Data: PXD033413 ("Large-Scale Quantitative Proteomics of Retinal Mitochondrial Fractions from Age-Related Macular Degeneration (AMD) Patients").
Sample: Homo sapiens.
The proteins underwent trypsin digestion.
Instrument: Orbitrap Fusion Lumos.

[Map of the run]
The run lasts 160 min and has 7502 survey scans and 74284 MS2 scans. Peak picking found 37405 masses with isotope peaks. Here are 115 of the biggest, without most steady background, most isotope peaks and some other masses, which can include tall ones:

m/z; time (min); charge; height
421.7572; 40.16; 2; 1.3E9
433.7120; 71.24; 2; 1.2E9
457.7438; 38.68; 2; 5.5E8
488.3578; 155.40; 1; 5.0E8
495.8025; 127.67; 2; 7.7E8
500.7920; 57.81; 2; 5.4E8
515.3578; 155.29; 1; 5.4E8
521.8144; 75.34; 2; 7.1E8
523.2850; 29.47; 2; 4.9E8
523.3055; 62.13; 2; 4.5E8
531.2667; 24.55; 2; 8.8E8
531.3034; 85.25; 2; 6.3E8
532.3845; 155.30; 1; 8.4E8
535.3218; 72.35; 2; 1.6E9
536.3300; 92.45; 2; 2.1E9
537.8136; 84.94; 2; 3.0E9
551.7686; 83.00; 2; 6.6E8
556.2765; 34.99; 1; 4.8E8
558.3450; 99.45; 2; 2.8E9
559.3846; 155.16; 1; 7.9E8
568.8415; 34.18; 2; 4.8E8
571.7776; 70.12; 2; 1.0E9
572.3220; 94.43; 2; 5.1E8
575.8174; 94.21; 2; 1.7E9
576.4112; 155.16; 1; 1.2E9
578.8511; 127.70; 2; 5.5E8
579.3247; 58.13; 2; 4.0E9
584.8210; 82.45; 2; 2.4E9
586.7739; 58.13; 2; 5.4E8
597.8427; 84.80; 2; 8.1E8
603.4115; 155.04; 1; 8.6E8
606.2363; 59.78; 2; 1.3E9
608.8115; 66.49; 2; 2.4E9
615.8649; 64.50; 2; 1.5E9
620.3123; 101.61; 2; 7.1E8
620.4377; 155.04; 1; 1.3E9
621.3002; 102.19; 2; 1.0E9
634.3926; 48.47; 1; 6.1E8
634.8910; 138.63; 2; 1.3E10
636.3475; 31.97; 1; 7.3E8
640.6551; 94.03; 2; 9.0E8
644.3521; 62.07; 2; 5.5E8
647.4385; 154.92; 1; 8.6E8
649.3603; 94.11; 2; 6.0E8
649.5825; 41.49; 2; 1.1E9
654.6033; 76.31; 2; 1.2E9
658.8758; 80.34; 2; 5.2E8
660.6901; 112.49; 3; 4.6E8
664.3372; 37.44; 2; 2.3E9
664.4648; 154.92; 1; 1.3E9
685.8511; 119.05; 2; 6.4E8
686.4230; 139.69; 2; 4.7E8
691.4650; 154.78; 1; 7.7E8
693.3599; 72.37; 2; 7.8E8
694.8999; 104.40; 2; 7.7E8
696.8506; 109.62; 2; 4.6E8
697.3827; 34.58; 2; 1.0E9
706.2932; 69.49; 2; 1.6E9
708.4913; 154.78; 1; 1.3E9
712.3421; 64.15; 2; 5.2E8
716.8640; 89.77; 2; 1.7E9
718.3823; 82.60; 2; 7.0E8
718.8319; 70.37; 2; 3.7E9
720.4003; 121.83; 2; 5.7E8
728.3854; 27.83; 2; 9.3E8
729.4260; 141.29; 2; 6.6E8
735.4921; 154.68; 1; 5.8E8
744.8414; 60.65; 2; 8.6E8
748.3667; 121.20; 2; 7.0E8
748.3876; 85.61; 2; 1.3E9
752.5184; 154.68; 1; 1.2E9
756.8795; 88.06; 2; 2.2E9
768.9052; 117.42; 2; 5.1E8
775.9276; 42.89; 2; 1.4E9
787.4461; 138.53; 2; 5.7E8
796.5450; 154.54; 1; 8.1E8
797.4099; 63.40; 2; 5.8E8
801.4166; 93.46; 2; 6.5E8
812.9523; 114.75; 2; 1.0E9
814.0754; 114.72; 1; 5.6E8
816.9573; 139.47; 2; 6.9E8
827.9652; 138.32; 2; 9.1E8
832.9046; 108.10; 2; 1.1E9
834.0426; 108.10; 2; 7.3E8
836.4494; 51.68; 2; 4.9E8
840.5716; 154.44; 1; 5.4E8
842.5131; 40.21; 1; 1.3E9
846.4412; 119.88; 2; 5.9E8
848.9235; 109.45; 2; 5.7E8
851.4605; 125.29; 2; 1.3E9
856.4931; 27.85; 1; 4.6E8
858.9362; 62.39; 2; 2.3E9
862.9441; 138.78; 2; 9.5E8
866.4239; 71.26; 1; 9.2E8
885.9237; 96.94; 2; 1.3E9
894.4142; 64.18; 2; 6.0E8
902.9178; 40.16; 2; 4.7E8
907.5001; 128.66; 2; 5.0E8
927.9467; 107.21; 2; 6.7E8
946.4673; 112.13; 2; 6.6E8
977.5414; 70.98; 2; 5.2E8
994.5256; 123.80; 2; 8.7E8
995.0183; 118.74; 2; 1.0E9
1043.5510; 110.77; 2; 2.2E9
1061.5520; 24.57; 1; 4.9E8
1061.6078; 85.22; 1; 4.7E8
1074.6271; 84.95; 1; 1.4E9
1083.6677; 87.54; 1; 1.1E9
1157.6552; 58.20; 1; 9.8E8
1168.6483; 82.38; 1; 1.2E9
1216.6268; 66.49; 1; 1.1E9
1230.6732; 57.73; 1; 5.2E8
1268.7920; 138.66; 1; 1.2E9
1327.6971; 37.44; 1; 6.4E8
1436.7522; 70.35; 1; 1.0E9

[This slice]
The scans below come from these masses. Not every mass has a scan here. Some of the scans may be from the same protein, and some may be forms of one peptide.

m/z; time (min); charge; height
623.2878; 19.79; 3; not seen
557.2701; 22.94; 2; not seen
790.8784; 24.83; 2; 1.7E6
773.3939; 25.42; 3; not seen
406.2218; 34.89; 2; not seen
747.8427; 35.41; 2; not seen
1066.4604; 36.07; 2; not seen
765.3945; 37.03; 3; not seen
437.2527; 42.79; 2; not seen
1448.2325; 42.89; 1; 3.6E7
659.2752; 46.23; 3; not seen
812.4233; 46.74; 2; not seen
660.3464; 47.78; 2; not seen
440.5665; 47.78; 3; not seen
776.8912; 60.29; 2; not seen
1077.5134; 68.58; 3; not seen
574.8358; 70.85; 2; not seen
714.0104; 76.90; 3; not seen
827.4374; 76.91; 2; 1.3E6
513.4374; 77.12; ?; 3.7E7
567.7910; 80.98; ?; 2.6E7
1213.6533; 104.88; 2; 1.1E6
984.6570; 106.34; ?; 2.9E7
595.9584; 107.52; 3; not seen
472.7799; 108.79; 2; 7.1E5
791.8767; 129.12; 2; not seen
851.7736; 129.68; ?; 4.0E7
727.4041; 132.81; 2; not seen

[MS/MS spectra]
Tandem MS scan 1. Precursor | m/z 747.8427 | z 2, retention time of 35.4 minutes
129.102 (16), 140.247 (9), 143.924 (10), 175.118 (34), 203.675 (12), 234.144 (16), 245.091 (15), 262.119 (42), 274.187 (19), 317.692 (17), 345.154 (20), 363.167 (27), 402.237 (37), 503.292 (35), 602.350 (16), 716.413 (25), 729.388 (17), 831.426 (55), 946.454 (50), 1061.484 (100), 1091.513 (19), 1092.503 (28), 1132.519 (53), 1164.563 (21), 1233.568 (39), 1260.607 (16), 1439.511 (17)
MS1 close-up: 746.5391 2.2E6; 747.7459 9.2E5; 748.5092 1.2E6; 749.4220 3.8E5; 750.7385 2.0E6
Matched peaks: none made
Proposed sequence: no confident match

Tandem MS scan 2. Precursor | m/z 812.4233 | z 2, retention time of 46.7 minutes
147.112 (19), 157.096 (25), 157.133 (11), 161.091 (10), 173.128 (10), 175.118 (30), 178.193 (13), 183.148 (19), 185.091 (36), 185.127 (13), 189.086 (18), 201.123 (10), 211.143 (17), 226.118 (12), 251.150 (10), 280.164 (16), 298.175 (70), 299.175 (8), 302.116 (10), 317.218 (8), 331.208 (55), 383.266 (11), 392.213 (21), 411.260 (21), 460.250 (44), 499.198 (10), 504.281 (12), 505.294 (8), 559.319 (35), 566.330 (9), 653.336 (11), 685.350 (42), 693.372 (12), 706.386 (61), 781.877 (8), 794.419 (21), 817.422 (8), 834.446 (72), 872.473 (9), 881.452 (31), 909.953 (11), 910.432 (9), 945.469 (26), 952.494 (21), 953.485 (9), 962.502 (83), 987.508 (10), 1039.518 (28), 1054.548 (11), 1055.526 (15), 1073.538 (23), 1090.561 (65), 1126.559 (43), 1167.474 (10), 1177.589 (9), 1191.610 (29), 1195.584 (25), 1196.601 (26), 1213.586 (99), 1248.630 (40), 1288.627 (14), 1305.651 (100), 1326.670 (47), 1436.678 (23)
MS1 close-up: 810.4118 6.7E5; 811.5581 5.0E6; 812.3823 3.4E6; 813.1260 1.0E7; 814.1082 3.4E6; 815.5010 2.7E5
Matched peaks: 147.112: y1, 392.213: y4, 505.294: y5, 693.372: y7, 794.419: y8, 881.452: y9, 952.494: y10, 1039.518: y11, 1126.559: y12, 1213.586: y13, 1326.670: y14, 185.091: b2, 298.175: b3, 411.260: b4, 201.123: y2-NH3, 1195.584: y13-H2O, 280.164: b3-H2O, 157.096: a2, 383.266: a4
Proposed sequence: SPILSSSASTSTLSSAK
ID confidence: 0.99
Could also be: none found
From: Testis-expressed protein 2 (TEX2, Q8IWB9)

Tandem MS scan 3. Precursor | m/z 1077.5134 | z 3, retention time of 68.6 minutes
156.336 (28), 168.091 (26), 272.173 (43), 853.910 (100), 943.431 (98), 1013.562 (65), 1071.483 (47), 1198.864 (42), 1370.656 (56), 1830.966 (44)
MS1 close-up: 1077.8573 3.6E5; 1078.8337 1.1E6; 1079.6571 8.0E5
Matched peaks: 272.173: y2, 943.431: y9, 1071.483: y10, 1370.656: y13, 853.910: y17^2
Proposed sequence: EELLRAQEAPGQ(+0.98)AEPPAAAEVQGAGNENEPR via the M+1 peak
ID confidence: 0.30
Could also be: EELLRAQ(+0.98)EAPGQAEPPAAAEVQGAGNENEPR via the M+1 peak - 0.25
From: Na(+)/H(+) exchange regulatory cofactor NHE-RF1 (NHERF1, O14745), if the peptide is right

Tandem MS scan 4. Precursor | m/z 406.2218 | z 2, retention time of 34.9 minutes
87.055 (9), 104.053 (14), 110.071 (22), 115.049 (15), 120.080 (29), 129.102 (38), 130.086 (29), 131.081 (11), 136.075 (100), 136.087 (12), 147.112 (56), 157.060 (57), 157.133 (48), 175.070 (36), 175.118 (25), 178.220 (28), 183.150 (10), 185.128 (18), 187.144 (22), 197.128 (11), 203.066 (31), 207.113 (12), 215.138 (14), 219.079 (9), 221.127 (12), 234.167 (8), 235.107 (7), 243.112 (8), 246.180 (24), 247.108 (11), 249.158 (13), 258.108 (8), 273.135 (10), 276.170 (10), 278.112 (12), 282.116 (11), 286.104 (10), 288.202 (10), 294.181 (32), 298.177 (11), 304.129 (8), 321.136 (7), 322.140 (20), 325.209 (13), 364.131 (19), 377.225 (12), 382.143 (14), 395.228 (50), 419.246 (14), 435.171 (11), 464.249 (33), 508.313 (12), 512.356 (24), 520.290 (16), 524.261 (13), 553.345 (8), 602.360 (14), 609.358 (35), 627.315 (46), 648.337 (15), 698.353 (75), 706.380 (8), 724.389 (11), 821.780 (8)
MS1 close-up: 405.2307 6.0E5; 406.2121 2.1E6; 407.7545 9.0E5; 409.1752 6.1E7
Matched peaks: 147.112: y1, 246.180: y2, 377.225: y3, 464.249: y4, 627.315: y5, 698.353: y6, 185.128: b2, 129.102: y1-H2O, 130.086: y1-NH3, 157.133: a2, 304.129: int. AYS-H2O, 322.140: int. AYS, 364.131: int. YSM-H2O, 382.143: int. YSM, 104.053: imm M, 136.075: imm Y
Proposed sequence: IAYSMVK
ID confidence: 0.99
Could also be: none found
From: Mitochondrial inner membrane m-AAA protease component paraplegin (SPG7, Q9UQ90)
Looks chimeric with: SDTITFK, charge 2, m/z 406.21; its peaks: 203.066: b2, 294.181: y2, 395.228: y3, 508.313: y4, 609.358: y5, 724.389: y6

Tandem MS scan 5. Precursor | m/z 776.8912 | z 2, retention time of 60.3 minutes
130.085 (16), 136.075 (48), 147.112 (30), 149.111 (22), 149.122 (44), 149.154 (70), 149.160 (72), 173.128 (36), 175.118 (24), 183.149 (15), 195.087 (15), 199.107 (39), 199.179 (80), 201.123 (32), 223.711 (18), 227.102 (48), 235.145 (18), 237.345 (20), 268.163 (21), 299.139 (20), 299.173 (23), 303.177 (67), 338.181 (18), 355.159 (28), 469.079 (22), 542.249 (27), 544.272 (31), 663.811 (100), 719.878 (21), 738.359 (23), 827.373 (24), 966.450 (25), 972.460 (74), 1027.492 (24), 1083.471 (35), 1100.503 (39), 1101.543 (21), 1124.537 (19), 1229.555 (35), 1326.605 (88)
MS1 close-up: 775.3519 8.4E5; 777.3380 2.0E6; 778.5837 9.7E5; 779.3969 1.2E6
Matched peaks: 147.112: y1, 544.272: y4, 738.359: y6, 972.460: y8, 1100.503: y9, 1229.555: y10, 1326.605: y11, 663.811: y11^2, 130.085: y1-NH3, 1083.471: y9-NH3, 542.249: y9-NH3^2, 199.179: a2, 195.087: int. GH, 199.107: int. PE-CO, 227.102: int. PE, 355.159: int. PEQ, 136.075: imm Y
Proposed sequence: LIPEQSFGHSFYK
ID confidence: 0.99
Could also be: none found
From: Neurobeachin (NBEA, Q8NFP9)

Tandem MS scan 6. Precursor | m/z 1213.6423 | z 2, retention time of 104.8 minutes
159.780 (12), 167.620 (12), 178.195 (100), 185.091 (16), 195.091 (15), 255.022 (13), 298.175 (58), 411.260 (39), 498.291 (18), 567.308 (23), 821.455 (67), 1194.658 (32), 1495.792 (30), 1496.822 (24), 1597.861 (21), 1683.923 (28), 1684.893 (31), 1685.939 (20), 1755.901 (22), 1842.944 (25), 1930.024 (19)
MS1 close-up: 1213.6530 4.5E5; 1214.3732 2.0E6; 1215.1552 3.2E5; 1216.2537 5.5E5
Compared with scan 2, this peptide measures about 802.44 Da heavier. The peaks in common include scan 2's b2, b3 and b4. Moved by the same mass: scan 2's y4 to 1194.658 (y11 here), y7 to 1495.792 (y14 here), y9 to 1683.923 (y16 here).
Matched peaks: 821.455: y7, 1194.658: y11, 1495.792: y14, 1683.923: y16, 185.091: b2, 298.175: b3, 411.260: b4, 498.291: b5, 567.308: b6-H2O, 1684.893: b18-H2O
Proposed sequence: SPILSSSASTSTLSSAKPFMSLVK
ID confidence: 0.90
Could also be: none found
From: Testis-expressed protein 2 (TEX2, Q8IWB9)

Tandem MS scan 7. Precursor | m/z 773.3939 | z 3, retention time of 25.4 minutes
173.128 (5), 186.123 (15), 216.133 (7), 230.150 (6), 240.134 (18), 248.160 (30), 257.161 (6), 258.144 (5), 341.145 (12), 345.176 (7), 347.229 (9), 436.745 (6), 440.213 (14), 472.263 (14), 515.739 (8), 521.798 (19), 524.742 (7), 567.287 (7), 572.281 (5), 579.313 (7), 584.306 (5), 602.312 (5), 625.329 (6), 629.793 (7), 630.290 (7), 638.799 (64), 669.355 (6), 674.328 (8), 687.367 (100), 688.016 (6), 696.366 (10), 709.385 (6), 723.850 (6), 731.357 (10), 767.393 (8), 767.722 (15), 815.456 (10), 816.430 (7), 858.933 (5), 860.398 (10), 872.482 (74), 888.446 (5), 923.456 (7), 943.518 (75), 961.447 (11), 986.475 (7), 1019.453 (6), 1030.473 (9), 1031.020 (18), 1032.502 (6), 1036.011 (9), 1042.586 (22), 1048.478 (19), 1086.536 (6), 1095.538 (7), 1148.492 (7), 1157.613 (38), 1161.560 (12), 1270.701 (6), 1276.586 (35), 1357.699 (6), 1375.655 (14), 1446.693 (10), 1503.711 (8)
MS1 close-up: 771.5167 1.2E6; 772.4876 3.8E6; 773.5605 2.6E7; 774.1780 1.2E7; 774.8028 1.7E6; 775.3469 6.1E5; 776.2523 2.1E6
Matched peaks: 248.160: y2, 347.229: y3, 687.367: y6, 815.456: y7, 872.482: y8, 436.745: y8^2, 943.518: y9, 472.263: y9^2, 1042.586: y10, 521.798: y10^2, 1157.613: y11, 579.313: y11^2, 1270.701: y12, 858.933: y16^2, 923.456: y17^2, 1031.020: y19^2, 1095.538: y20^2, 258.144: b2, 345.176: b3, 602.312: b5, 731.357: b6, 860.398: b7, 961.447: b8, 1048.478: b9, 524.742: b9^2, 1161.560: b10, 1276.586: b11, 638.799: b11^2, 1375.655: b12, 1446.693: b13, 723.850: b13^2, 1503.711: b14, 986.475: b18^2, 1036.011: b19^2, 1086.536: b20^2, 669.355: y6-H2O, 240.134: b2-H2O, 584.306: b5-H2O, 1030.473: b9-H2O, 515.739: b9-H2O^2, 572.281: b10-H2O^2, 629.793: b11-H2O^2, 630.290: b11-NH3^2, 230.150: a2, 767.393: precursor-H2O^3, 767.722: precursor-NH3^3, 186.123: int. GK, 216.133: int. SK, 257.161: int. AGK, 341.145: int. PNE, 440.213: int. PNEV
Proposed sequence: KESKEEETSIDVAGKPNEVTK
ID confidence: 0.99
Could also be: none found
From: Monocarboxylate transporter 1 (SLC16A1, P53985)

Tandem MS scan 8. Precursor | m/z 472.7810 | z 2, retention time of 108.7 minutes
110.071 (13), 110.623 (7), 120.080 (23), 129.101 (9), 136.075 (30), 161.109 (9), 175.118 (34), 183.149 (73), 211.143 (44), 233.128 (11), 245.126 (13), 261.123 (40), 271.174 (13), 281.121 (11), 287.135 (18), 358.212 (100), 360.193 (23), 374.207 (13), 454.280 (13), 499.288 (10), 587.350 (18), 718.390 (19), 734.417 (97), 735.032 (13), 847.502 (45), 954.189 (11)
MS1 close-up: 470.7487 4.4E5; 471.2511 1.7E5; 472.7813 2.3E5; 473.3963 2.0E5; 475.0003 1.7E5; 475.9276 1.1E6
Matched peaks: 175.118: y1, 587.350: y5, 734.417: y6, 847.502: y7, 211.143: b2, 358.212: b3, 271.174: y2-NH3, 183.149: a2, 120.080: imm F
Proposed sequence: PLFDALLR
ID confidence: 0.95
Could also be: none found
From: Lysosomal-trafficking regulator (LYST, Q99698)

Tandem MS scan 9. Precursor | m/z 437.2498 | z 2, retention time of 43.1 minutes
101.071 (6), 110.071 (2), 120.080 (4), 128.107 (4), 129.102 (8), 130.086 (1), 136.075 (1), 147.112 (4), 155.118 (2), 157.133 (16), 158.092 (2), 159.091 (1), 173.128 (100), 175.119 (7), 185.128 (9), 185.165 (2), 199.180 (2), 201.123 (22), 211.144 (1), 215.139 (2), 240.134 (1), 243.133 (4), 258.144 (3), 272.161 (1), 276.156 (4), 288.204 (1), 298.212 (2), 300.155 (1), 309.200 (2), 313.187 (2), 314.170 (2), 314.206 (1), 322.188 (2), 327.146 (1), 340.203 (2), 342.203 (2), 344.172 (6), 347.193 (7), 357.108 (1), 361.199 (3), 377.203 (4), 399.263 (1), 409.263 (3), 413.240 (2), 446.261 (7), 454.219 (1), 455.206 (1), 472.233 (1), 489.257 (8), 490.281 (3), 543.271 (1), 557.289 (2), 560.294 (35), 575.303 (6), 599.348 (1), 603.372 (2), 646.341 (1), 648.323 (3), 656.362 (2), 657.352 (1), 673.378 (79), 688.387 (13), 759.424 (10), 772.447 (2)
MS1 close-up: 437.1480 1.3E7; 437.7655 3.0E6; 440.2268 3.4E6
Matched peaks: 175.119: y1, 361.199: y2, 489.257: y3, 560.294: y4, 673.378: y5, 772.447: y6, 201.123: b2, 314.206: b3, 158.092: y1-NH3, 344.172: y2-NH3, 472.233: y3-NH3, 543.271: y4-NH3, 173.128: a2, 157.133: int. IA-CO, 185.128: int. IA, 313.187: int. IAQ, 101.071: imm Q, 159.091: imm W
Proposed sequence: TVIAQWR
ID confidence: 0.99
Could also be: none found
From: Fatty-acid amide hydrolase 1 (FAAH, O00519)

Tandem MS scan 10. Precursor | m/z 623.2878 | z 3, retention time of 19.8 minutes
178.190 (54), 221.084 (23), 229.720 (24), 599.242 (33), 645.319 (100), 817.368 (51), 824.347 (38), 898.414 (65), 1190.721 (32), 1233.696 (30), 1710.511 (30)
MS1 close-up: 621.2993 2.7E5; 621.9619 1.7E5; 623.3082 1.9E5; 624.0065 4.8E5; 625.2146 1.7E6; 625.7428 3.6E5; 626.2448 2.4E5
Matched peaks: 645.319: y6, 817.368: y8, 599.242: b6, 824.347: b8
Proposed sequence: TGSHSEPQARGDPGDQTK
ID confidence: 0.60
Could also be: none found
From: Constitutive coactivator of PPAR-gamma-like protein 1 (FAM120A, Q9NZB2), if the peptide is right

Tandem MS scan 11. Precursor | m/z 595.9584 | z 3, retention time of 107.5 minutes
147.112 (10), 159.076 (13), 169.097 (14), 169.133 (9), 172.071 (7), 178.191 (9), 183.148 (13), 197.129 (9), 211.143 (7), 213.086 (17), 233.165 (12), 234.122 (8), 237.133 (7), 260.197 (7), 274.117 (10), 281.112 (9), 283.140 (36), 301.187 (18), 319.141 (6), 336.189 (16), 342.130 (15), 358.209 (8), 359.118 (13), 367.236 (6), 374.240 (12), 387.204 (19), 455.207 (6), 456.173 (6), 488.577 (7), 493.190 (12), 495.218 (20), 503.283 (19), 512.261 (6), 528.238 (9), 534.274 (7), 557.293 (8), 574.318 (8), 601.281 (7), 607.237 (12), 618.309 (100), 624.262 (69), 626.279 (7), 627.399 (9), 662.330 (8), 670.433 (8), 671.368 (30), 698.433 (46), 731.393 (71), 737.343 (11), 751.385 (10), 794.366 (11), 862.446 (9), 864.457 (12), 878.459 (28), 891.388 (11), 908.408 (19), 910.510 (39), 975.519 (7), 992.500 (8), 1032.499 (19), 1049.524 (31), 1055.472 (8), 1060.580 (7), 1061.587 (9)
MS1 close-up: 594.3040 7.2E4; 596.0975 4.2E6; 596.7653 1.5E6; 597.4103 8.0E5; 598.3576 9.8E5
Matched peaks: 147.112: y1, 260.197: y2, 374.240: y3, 503.283: y4, 618.309: y5, 731.393: y6, 878.459: y7, 992.500: y8, 1049.524: y9, 169.097: b2, 283.140: b3, 495.218: b5, 624.262: b6, 737.343: b7, 794.366: b8, 908.408: b9, 1055.472: b10, 601.281: y5-NH3, 1032.499: y9-NH3, 607.237: b6-NH3, 891.388: b9-NH3, 172.071: int. GN, 213.086: int. PD, 319.141: int. GNF, 342.130: int. PDE, 359.118: int. DEN, 456.173: int. NPDE, 626.279: int. PDEIGN
Proposed sequence: PANPDEIGNFIDENLK
ID confidence: 0.99
Could also be: none found
From: Cadherin-1 (CDH1, P12830)

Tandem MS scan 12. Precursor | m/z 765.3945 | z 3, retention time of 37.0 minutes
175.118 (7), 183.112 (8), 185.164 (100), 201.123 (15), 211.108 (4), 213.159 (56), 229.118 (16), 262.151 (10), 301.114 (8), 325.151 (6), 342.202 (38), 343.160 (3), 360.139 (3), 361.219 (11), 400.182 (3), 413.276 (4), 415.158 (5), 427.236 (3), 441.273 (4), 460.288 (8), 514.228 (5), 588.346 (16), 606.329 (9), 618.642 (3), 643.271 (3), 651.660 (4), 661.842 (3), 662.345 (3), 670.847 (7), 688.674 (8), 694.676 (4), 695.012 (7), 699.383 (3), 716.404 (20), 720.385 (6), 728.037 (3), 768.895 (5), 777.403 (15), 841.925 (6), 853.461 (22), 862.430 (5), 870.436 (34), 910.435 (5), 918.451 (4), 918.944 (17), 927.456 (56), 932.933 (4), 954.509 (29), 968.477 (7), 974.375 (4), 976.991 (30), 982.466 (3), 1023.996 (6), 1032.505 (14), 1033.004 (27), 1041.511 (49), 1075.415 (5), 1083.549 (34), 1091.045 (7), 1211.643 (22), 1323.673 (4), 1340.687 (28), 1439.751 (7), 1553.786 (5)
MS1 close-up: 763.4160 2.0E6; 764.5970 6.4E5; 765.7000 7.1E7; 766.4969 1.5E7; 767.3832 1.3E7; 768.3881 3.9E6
Matched peaks: 175.118: y1, 262.151: y2, 361.219: y3, 460.288: y4, 588.346: y5, 716.404: y6, 853.461: y7, 427.236: y7^2, 954.509: y8, 1439.751: y12, 720.385: y12^2, 1553.786: y13, 777.403: y13^2, 841.925: y14^2, 870.436: y15^2, 927.456: y16^2, 976.991: y17^2, 651.660: y17^3, 1041.511: y18^2, 694.676: y18^3, 1091.045: y19^2, 213.159: b2, 342.202: b3, 441.273: b4, 699.383: y6-NH3, 1323.673: y11-NH3, 768.895: y13-NH3^2, 918.451: y16-H2O^2, 918.944: y16-NH3^2, 968.477: y17-NH3^2, 1032.505: y18-H2O^2, 1033.004: y18-NH3^2, 185.164: a2, 413.276: a4, 201.123: int. VE-CO, 211.108: int. VE-H2O, 229.118: int. VE, 301.114: int. NGE, 325.151: int. EVN-H2O, 343.160: int. EVN, 400.182: int. EVNG, 415.158: int. NGEN, 695.012: y18^3 isotope
Proposed sequence: LVEVNGENVEKETHQQVVSR
ID confidence: 0.99
Could also be: none found
From: Na(+)/H(+) exchange regulatory cofactor NHE-RF1 (NHERF1, O14745)

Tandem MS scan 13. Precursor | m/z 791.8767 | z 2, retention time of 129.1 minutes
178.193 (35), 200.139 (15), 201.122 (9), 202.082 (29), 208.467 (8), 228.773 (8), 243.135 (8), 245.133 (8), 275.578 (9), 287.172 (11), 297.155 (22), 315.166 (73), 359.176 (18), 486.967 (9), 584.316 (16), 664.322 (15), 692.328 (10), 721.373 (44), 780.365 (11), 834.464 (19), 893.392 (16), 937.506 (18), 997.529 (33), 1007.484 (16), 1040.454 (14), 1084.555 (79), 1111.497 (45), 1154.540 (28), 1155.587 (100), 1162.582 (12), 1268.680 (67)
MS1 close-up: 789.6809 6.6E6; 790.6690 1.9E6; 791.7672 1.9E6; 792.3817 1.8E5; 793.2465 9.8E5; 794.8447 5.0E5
Matched peaks: 664.322: y5, 893.392: y7, 1040.454: y8, 1111.497: y9, 245.133: b2, 359.176: b3
Proposed sequence: LMNIAFNDMNPFR
ID confidence: 0.90
Could also be: none found
From: TBC1 domain family member 2A (TBC1D2, Q9BYX2)

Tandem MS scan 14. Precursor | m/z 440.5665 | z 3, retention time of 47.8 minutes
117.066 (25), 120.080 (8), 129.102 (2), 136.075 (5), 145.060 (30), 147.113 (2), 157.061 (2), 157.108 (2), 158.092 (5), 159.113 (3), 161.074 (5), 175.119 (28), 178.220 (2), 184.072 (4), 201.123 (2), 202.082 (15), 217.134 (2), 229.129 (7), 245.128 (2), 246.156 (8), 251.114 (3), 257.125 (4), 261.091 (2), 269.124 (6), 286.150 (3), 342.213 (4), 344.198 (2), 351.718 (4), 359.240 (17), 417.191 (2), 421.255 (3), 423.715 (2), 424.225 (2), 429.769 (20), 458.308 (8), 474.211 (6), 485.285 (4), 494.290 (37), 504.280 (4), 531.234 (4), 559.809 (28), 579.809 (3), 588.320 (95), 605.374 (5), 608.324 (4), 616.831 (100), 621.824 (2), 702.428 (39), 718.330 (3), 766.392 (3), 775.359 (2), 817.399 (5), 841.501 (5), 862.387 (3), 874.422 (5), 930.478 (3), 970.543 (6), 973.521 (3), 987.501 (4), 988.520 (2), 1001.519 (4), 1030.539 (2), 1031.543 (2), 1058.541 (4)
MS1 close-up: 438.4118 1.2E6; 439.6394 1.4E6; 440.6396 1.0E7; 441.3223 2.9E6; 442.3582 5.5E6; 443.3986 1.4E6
Matched peaks: 175.119: y1, 246.156: y2, 359.240: y3, 458.308: y4, 605.374: y5, 702.428: y6, 351.718: y6^2, 429.769: y7^2, 494.290: y8^2, 559.809: y9^2, 588.320: y10^2, 616.831: y11^2, 145.060: b2, 202.082: b3, 862.387: b8, 157.108: y1-H2O, 158.092: y1-NH3, 229.129: y2-NH3, 342.213: y3-NH3, 841.501: y7-NH3, 421.255: y7-NH3^2, 970.543: y8-NH3, 485.285: y8-H2O^2, 579.809: y10-NH3^2, 184.072: b3-H2O, 117.066: a2, 217.134: int. PF-CO, 245.128: int. PF, 261.091: int. ME, 286.150: int. ER, 344.198: int. PFV, 417.191: int. MER, 474.211: int. GMER, 120.080: imm F
Proposed sequence: SGGMERPFVLAR
ID confidence: 0.99
Could also be: none found
From: Neutral alpha-glucosidase AB (GANAB, Q14697)

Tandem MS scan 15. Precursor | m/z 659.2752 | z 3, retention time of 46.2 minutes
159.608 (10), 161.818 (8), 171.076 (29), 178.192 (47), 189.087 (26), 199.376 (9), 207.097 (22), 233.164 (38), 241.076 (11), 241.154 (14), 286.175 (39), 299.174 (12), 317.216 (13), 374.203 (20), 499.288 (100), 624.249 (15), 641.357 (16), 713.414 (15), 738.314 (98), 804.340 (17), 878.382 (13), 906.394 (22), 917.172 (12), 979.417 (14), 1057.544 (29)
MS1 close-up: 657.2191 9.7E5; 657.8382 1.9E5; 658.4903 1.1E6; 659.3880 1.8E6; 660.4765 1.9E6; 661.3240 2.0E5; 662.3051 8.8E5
Matched peaks: 207.097: y2, 906.394: b8, 624.249: b11^2, 738.314: b13^2, 189.087: y2-H2O
Proposed sequence: LMDHGQSHPEDIDMYST
ID confidence: 0.90
Could also be: none found
From: MICOS complex subunit MIC27 (APOOL, Q6UXV4)

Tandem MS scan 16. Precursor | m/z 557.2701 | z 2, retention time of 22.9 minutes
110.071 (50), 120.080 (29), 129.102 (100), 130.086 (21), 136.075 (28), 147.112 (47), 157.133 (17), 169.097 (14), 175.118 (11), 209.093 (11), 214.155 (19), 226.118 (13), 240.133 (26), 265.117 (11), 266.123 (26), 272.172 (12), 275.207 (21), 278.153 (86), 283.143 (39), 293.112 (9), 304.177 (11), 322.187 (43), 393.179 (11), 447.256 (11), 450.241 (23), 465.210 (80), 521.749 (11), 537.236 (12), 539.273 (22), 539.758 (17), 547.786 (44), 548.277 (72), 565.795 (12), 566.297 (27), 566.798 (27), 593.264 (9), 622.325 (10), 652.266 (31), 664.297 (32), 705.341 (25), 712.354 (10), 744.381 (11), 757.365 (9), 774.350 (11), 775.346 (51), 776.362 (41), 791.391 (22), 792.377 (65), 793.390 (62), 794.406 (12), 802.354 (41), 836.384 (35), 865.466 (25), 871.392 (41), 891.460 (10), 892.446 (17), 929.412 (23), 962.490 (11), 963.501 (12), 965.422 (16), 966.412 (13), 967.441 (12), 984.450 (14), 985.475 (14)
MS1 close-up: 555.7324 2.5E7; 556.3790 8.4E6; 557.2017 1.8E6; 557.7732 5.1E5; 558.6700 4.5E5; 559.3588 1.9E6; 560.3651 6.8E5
Matched peaks: 147.112: y1, 278.153: y2, 393.179: y3, 593.264: y5, 664.297: y6, 929.412: y8, 465.210: y8^2, 521.749: y9^2, 322.187: b3, 450.241: b4, 836.384: b8, 967.441: b9, 129.102: y1-H2O, 130.086: y1-NH3, 774.350: y7-H2O, 304.177: b3-H2O, 157.133: a2, 110.071: imm H
Proposed sequence: ALHQAAEDMK
ID confidence: 0.99
Could also be: none found
From: Fatty acid desaturase 3 (FADS3, Q9Y5Q0)

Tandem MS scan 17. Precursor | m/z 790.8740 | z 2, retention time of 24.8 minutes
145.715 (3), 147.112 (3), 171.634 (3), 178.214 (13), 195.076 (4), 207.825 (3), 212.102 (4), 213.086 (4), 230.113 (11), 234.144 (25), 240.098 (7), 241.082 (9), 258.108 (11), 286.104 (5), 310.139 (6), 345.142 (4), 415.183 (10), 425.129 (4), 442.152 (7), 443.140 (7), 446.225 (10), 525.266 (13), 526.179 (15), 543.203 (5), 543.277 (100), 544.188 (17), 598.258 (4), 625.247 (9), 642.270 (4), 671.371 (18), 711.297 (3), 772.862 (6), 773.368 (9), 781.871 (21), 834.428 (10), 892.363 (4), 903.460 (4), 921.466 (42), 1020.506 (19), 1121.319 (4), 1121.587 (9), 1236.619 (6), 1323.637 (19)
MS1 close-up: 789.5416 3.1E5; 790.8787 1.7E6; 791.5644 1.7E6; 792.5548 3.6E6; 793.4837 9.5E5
Matched peaks: 147.112: y1, 234.144: y2, 446.225: y4, 543.277: y5, 671.371: y6, 834.428: y7, 921.466: y8, 1121.587: y10, 1236.619: y11, 1323.637: y12, 258.108: b2, 345.142: b3, 525.266: y5-H2O, 903.460: y8-H2O, 240.098: b2-H2O, 241.082: b2-NH3, 442.152: b4-H2O, 443.140: b4-NH3, 543.203: b5-H2O, 544.188: b5-NH3, 642.270: b6-H2O, 892.363: b8-H2O, 230.113: a2, 781.871: precursor-H2O^2, 213.086: int. PD, 310.139: int. PPD
Proposed sequence: QESDTVSYKPPDSK
ID confidence: 0.99
Could also be: none found
From: Testis-expressed protein 2 (TEX2, Q8IWB9)

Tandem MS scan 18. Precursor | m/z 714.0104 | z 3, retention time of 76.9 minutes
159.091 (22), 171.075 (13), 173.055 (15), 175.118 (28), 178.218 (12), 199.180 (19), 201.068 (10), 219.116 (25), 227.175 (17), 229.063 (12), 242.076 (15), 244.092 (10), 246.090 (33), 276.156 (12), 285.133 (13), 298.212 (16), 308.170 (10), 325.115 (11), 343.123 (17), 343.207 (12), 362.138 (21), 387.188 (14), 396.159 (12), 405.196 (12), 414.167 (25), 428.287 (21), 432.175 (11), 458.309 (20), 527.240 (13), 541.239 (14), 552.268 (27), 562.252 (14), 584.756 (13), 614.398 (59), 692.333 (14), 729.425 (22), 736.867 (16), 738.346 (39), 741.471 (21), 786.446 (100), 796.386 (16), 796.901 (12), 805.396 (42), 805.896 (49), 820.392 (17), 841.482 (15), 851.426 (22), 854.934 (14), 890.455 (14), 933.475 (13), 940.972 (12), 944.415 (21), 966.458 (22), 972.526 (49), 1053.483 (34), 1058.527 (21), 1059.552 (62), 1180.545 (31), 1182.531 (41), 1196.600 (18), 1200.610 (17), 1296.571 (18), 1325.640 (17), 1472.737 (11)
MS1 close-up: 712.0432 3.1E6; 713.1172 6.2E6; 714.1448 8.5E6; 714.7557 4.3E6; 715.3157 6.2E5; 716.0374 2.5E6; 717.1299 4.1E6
Matched peaks: 175.118: y1, 458.309: y4, 614.398: y6, 729.425: y7, 786.446: y8, 972.526: y9, 1059.552: y10, 1196.600: y11, 1325.640: y12, 1472.737: y13, 736.867: y13^2, 805.396: y14^2, 854.934: y15^2, 890.455: y16^2, 940.972: y17^2, 173.055: b2, 432.175: b5, 944.415: b9, 541.239: b10^2, 584.756: b11^2, 796.386: y14-H2O^2, 242.076: b3-H2O, 343.123: b4-H2O, 414.167: b5-H2O, 285.133: int. HF, 308.170: int. AVH, 159.091: imm W, 805.896: y14^2 isotope
Proposed sequence: DGSTAVHFEHSWGDGVAVLR
ID confidence: 0.99
Could also be: none found
From: Carnitine O-palmitoyltransferase 2, mitochondrial (CPT2, P23786)

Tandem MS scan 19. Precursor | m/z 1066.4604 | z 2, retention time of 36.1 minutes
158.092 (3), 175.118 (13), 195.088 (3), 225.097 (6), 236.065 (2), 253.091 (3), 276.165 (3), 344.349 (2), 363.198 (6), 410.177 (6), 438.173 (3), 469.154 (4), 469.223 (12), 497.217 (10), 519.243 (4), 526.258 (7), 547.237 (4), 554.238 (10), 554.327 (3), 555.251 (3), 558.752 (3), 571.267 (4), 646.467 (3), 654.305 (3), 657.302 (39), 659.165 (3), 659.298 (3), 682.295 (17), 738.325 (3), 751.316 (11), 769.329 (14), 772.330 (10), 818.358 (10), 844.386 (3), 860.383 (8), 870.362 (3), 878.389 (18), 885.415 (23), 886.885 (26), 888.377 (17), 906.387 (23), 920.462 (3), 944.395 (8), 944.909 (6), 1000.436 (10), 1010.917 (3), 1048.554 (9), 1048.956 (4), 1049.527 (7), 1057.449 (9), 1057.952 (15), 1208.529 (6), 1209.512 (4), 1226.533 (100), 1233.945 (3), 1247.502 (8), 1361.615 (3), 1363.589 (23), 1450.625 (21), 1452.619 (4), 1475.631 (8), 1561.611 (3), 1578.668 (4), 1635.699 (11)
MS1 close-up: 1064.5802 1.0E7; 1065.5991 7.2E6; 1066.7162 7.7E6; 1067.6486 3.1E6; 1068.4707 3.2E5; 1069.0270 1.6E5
Matched peaks: 175.118: y1, 276.165: y2, 363.198: y3, 526.258: y4, 657.302: y5, 772.330: y6, 885.415: y7, 1000.436: y8, 1226.533: y10, 1363.589: y11, 1450.625: y12, 1578.668: y13, 1635.699: y14, 818.358: y14^2, 886.885: y15^2, 944.395: y16^2, 497.217: b4, 554.238: b5, 682.295: b6, 769.329: b7, 906.387: b8, 1247.502: b11, 1475.631: b13, 158.092: y1-NH3, 1208.529: y10-H2O, 1209.512: y10-NH3, 751.316: b7-H2O, 888.377: b8-H2O, 469.223: a4, 654.305: a6, 878.389: a8, 1057.449: precursor-H2O^2, 1057.952: precursor-NH3^2, 195.088: int. HG, 225.097: int. SH, 253.091: int. DH, 410.177: int. HGQS, 438.173: int. DHGQ
Proposed sequence: LMDHGQSHPEDIDMYSTR
ID confidence: 0.99
Could also be: none found
From: MICOS complex subunit MIC27 (APOOL, Q6UXV4)

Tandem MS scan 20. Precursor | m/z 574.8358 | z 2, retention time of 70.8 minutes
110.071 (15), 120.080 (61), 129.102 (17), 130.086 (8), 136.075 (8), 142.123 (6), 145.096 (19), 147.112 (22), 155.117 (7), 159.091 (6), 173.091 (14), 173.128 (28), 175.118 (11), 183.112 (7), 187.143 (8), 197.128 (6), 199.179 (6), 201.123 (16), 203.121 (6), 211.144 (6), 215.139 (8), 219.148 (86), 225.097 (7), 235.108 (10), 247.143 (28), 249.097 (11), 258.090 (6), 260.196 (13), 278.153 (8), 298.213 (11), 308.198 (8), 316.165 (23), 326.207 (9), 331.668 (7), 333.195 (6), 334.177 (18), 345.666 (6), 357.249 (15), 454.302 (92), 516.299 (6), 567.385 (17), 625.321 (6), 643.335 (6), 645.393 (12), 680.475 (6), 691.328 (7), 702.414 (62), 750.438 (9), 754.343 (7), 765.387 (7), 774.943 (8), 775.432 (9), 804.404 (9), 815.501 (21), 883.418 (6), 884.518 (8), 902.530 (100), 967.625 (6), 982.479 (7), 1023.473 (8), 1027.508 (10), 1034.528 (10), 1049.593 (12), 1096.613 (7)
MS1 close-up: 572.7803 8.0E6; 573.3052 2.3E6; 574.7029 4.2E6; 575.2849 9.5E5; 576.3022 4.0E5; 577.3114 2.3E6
Matched peaks: 147.112: y1, 815.501: y7, 902.530: y8, 1049.593: y9, 247.143: b2, 334.177: b3, 129.102: y1-H2O, 130.086: y1-NH3, 884.518: y8-H2O, 516.299: y9-H2O^2, 316.165: b3-H2O, 219.148: a2, 454.302: int. INII, 120.080: imm F
Proposed sequence: VFSNINIITK
ID confidence: 0.60
Could also be: VFSINNIITK - 0.05
The peaks leave doubt about the order of one residue pair.
From: Ankyrin repeat and EF-hand domain-containing protein 1 (ANKEF1, Q9NU02), if the peptide is right

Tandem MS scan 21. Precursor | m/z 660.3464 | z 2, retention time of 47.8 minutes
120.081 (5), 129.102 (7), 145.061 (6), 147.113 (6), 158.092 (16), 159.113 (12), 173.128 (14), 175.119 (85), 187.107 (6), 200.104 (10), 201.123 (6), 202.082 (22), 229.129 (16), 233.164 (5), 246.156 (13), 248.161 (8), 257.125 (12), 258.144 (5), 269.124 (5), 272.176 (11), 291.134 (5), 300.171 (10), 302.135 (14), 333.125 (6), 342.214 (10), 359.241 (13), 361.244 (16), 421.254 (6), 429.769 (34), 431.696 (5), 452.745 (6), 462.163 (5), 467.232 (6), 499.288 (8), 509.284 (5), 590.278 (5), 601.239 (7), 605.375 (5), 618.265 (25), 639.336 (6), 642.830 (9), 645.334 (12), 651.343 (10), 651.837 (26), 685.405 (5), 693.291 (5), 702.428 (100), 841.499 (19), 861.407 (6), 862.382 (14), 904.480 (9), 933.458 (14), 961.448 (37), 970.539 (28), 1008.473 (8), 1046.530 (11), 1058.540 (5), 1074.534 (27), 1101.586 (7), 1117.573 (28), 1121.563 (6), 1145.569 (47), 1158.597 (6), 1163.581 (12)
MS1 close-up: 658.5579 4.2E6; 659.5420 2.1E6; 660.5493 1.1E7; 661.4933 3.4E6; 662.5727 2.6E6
The same neutral mass as scan 14, at another charge and at about the same time. Recurring here: that scan's b3, b8, y1, y2, y3, y5, y6 and y7^2.
Matched peaks: 175.119: y1, 246.156: y2, 359.241: y3, 605.375: y5, 702.428: y6, 429.769: y7^2, 145.061: b2, 202.082: b3, 333.125: b4, 462.163: b5, 618.265: b6, 862.382: b8, 431.696: b8^2, 961.448: b9, 1074.534: b10, 1145.569: b11, 158.092: y1-NH3, 229.129: y2-NH3, 342.214: y3-NH3, 685.405: y6-NH3, 841.499: y7-NH3, 421.254: y7-NH3^2, 970.539: y8-NH3, 1101.586: y9-NH3, 1158.597: y10-NH3, 601.239: b6-NH3, 933.458: a9, 1117.573: a11, 651.343: precursor-H2O^2, 651.837: precursor-NH3^2, 120.081: imm F
Proposed sequence: SGGMERPFVLAR
ID confidence: 0.99
Could also be: none found
From: Neutral alpha-glucosidase AB (GANAB, Q14697)

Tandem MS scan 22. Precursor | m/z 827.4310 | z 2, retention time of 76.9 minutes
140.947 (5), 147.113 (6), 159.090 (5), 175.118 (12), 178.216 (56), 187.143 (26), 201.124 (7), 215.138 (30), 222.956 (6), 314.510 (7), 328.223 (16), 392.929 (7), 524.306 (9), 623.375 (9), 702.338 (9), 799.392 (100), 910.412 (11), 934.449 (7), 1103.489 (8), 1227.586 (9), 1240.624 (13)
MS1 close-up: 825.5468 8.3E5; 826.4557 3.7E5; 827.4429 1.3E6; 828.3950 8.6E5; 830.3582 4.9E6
Matched peaks: 147.113: y1, 702.338: y7, 799.392: y8, 1227.586: y11, 215.138: b2, 328.223: b3, 910.412: y9-NH3, 524.306: b5-NH3, 187.143: a2, 159.090: imm W
Proposed sequence: TIIVNWQPPSEANGK
ID confidence: 0.90
Could also be: none found
From: Neogenin (NEO1, Q92859)

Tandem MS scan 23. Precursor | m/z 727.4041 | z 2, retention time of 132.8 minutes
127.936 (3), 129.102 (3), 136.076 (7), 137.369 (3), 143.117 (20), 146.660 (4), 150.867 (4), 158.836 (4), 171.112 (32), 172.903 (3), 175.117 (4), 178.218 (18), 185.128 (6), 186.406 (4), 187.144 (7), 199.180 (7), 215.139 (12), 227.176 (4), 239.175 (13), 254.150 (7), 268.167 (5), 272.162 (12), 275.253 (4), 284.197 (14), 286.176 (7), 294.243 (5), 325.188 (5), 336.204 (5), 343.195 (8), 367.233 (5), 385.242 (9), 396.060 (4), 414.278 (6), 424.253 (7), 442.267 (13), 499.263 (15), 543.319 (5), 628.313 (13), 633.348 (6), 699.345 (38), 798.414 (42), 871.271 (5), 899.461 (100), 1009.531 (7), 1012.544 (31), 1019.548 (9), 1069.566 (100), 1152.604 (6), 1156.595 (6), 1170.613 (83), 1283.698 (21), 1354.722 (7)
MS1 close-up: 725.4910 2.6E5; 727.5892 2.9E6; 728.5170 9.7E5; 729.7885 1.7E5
Matched peaks: 336.204: y2, 499.263: y3, 628.313: y4, 699.345: y5, 798.414: y6, 899.461: y7, 1012.544: y8, 1069.566: y9, 1170.613: y10, 1283.698: y11, 1354.722: y12, 171.112: b2, 284.197: b3, 385.242: b4, 442.267: b5, 1152.604: y10-H2O, 633.348: y11-H2O^2, 367.233: b4-H2O, 424.253: b5-H2O, 143.117: a2, 185.128: int. AL, 187.144: int. LT-CO, 215.139: int. LT, 254.150: int. LTG-H2O, 268.167: int. ALT-H2O, 272.162: int. LTG, 286.176: int. ALT, 343.195: int. ALTG, 136.076: imm Y
Proposed sequence: VALTGLTVAEYFR(+14.02)
ID confidence: 0.75
Could also be: none found
From: ATP synthase F(1) complex subunit beta, mitochondrial (ATP5F1B, P06576), if the peptide is right

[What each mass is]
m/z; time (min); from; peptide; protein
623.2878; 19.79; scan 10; TGSHSEPQARGDPGDQTK (uncertain); FAM120A, if the peptide is right
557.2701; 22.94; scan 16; ALHQAAEDMK; FADS3
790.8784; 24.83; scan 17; QESDTVSYKPPDSK; TEX2
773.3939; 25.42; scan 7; KESKEEETSIDVAGKPNEVTK; SLC16A1
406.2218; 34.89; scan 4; IAYSMVK; SPG7
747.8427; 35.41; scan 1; no label; -
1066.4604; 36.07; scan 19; LMDHGQSHPEDIDMYSTR; APOOL
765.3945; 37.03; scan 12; LVEVNGENVEKETHQQVVSR; NHERF1
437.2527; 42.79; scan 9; TVIAQWR; FAAH
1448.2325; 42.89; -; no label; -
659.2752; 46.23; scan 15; LMDHGQSHPEDIDMYST; APOOL
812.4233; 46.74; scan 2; SPILSSSASTSTLSSAK; TEX2
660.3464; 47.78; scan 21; SGGMERPFVLAR; GANAB
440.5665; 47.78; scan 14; SGGMERPFVLAR; GANAB
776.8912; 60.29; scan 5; LIPEQSFGHSFYK; NBEA
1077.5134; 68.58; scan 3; EELLRAQEAPGQ(+0.98)AEPPAAAEVQGAGNENEPR via the M+1 peak (only a guess); NHERF1, if the peptide is right
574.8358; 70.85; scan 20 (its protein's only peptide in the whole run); VFSNINIITK (uncertain); ANKEF1, if the peptide is right (rests on one peptide)
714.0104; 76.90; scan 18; DGSTAVHFEHSWGDGVAVLR; CPT2
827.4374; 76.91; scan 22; TIIVNWQPPSEANGK; NEO1
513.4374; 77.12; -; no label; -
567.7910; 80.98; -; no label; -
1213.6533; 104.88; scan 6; SPILSSSASTSTLSSAKPFMSLVK; TEX2
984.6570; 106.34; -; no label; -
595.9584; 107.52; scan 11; PANPDEIGNFIDENLK; CDH1
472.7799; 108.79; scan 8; PLFDALLR; LYST
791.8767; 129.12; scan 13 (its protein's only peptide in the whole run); LMNIAFNDMNPFR; TBC1D2 (rests on one peptide)
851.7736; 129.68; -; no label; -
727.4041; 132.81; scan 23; VALTGLTVAEYFR(+14.02) (uncertain); ATP5F1B, if the peptide is right

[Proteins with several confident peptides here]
- Scans 2, 6 and 17: 3 peptides of Testis-expressed protein 2 (TEX2, Q8IWB9). These scans cover residues 170-193 and 228-241 of its 1127 residues.
- Scans 15 and 19: 2 peptides of MICOS complex subunit MIC27 (APOOL, Q6UXV4). These scans cover residues 250-267 of its 268 residues.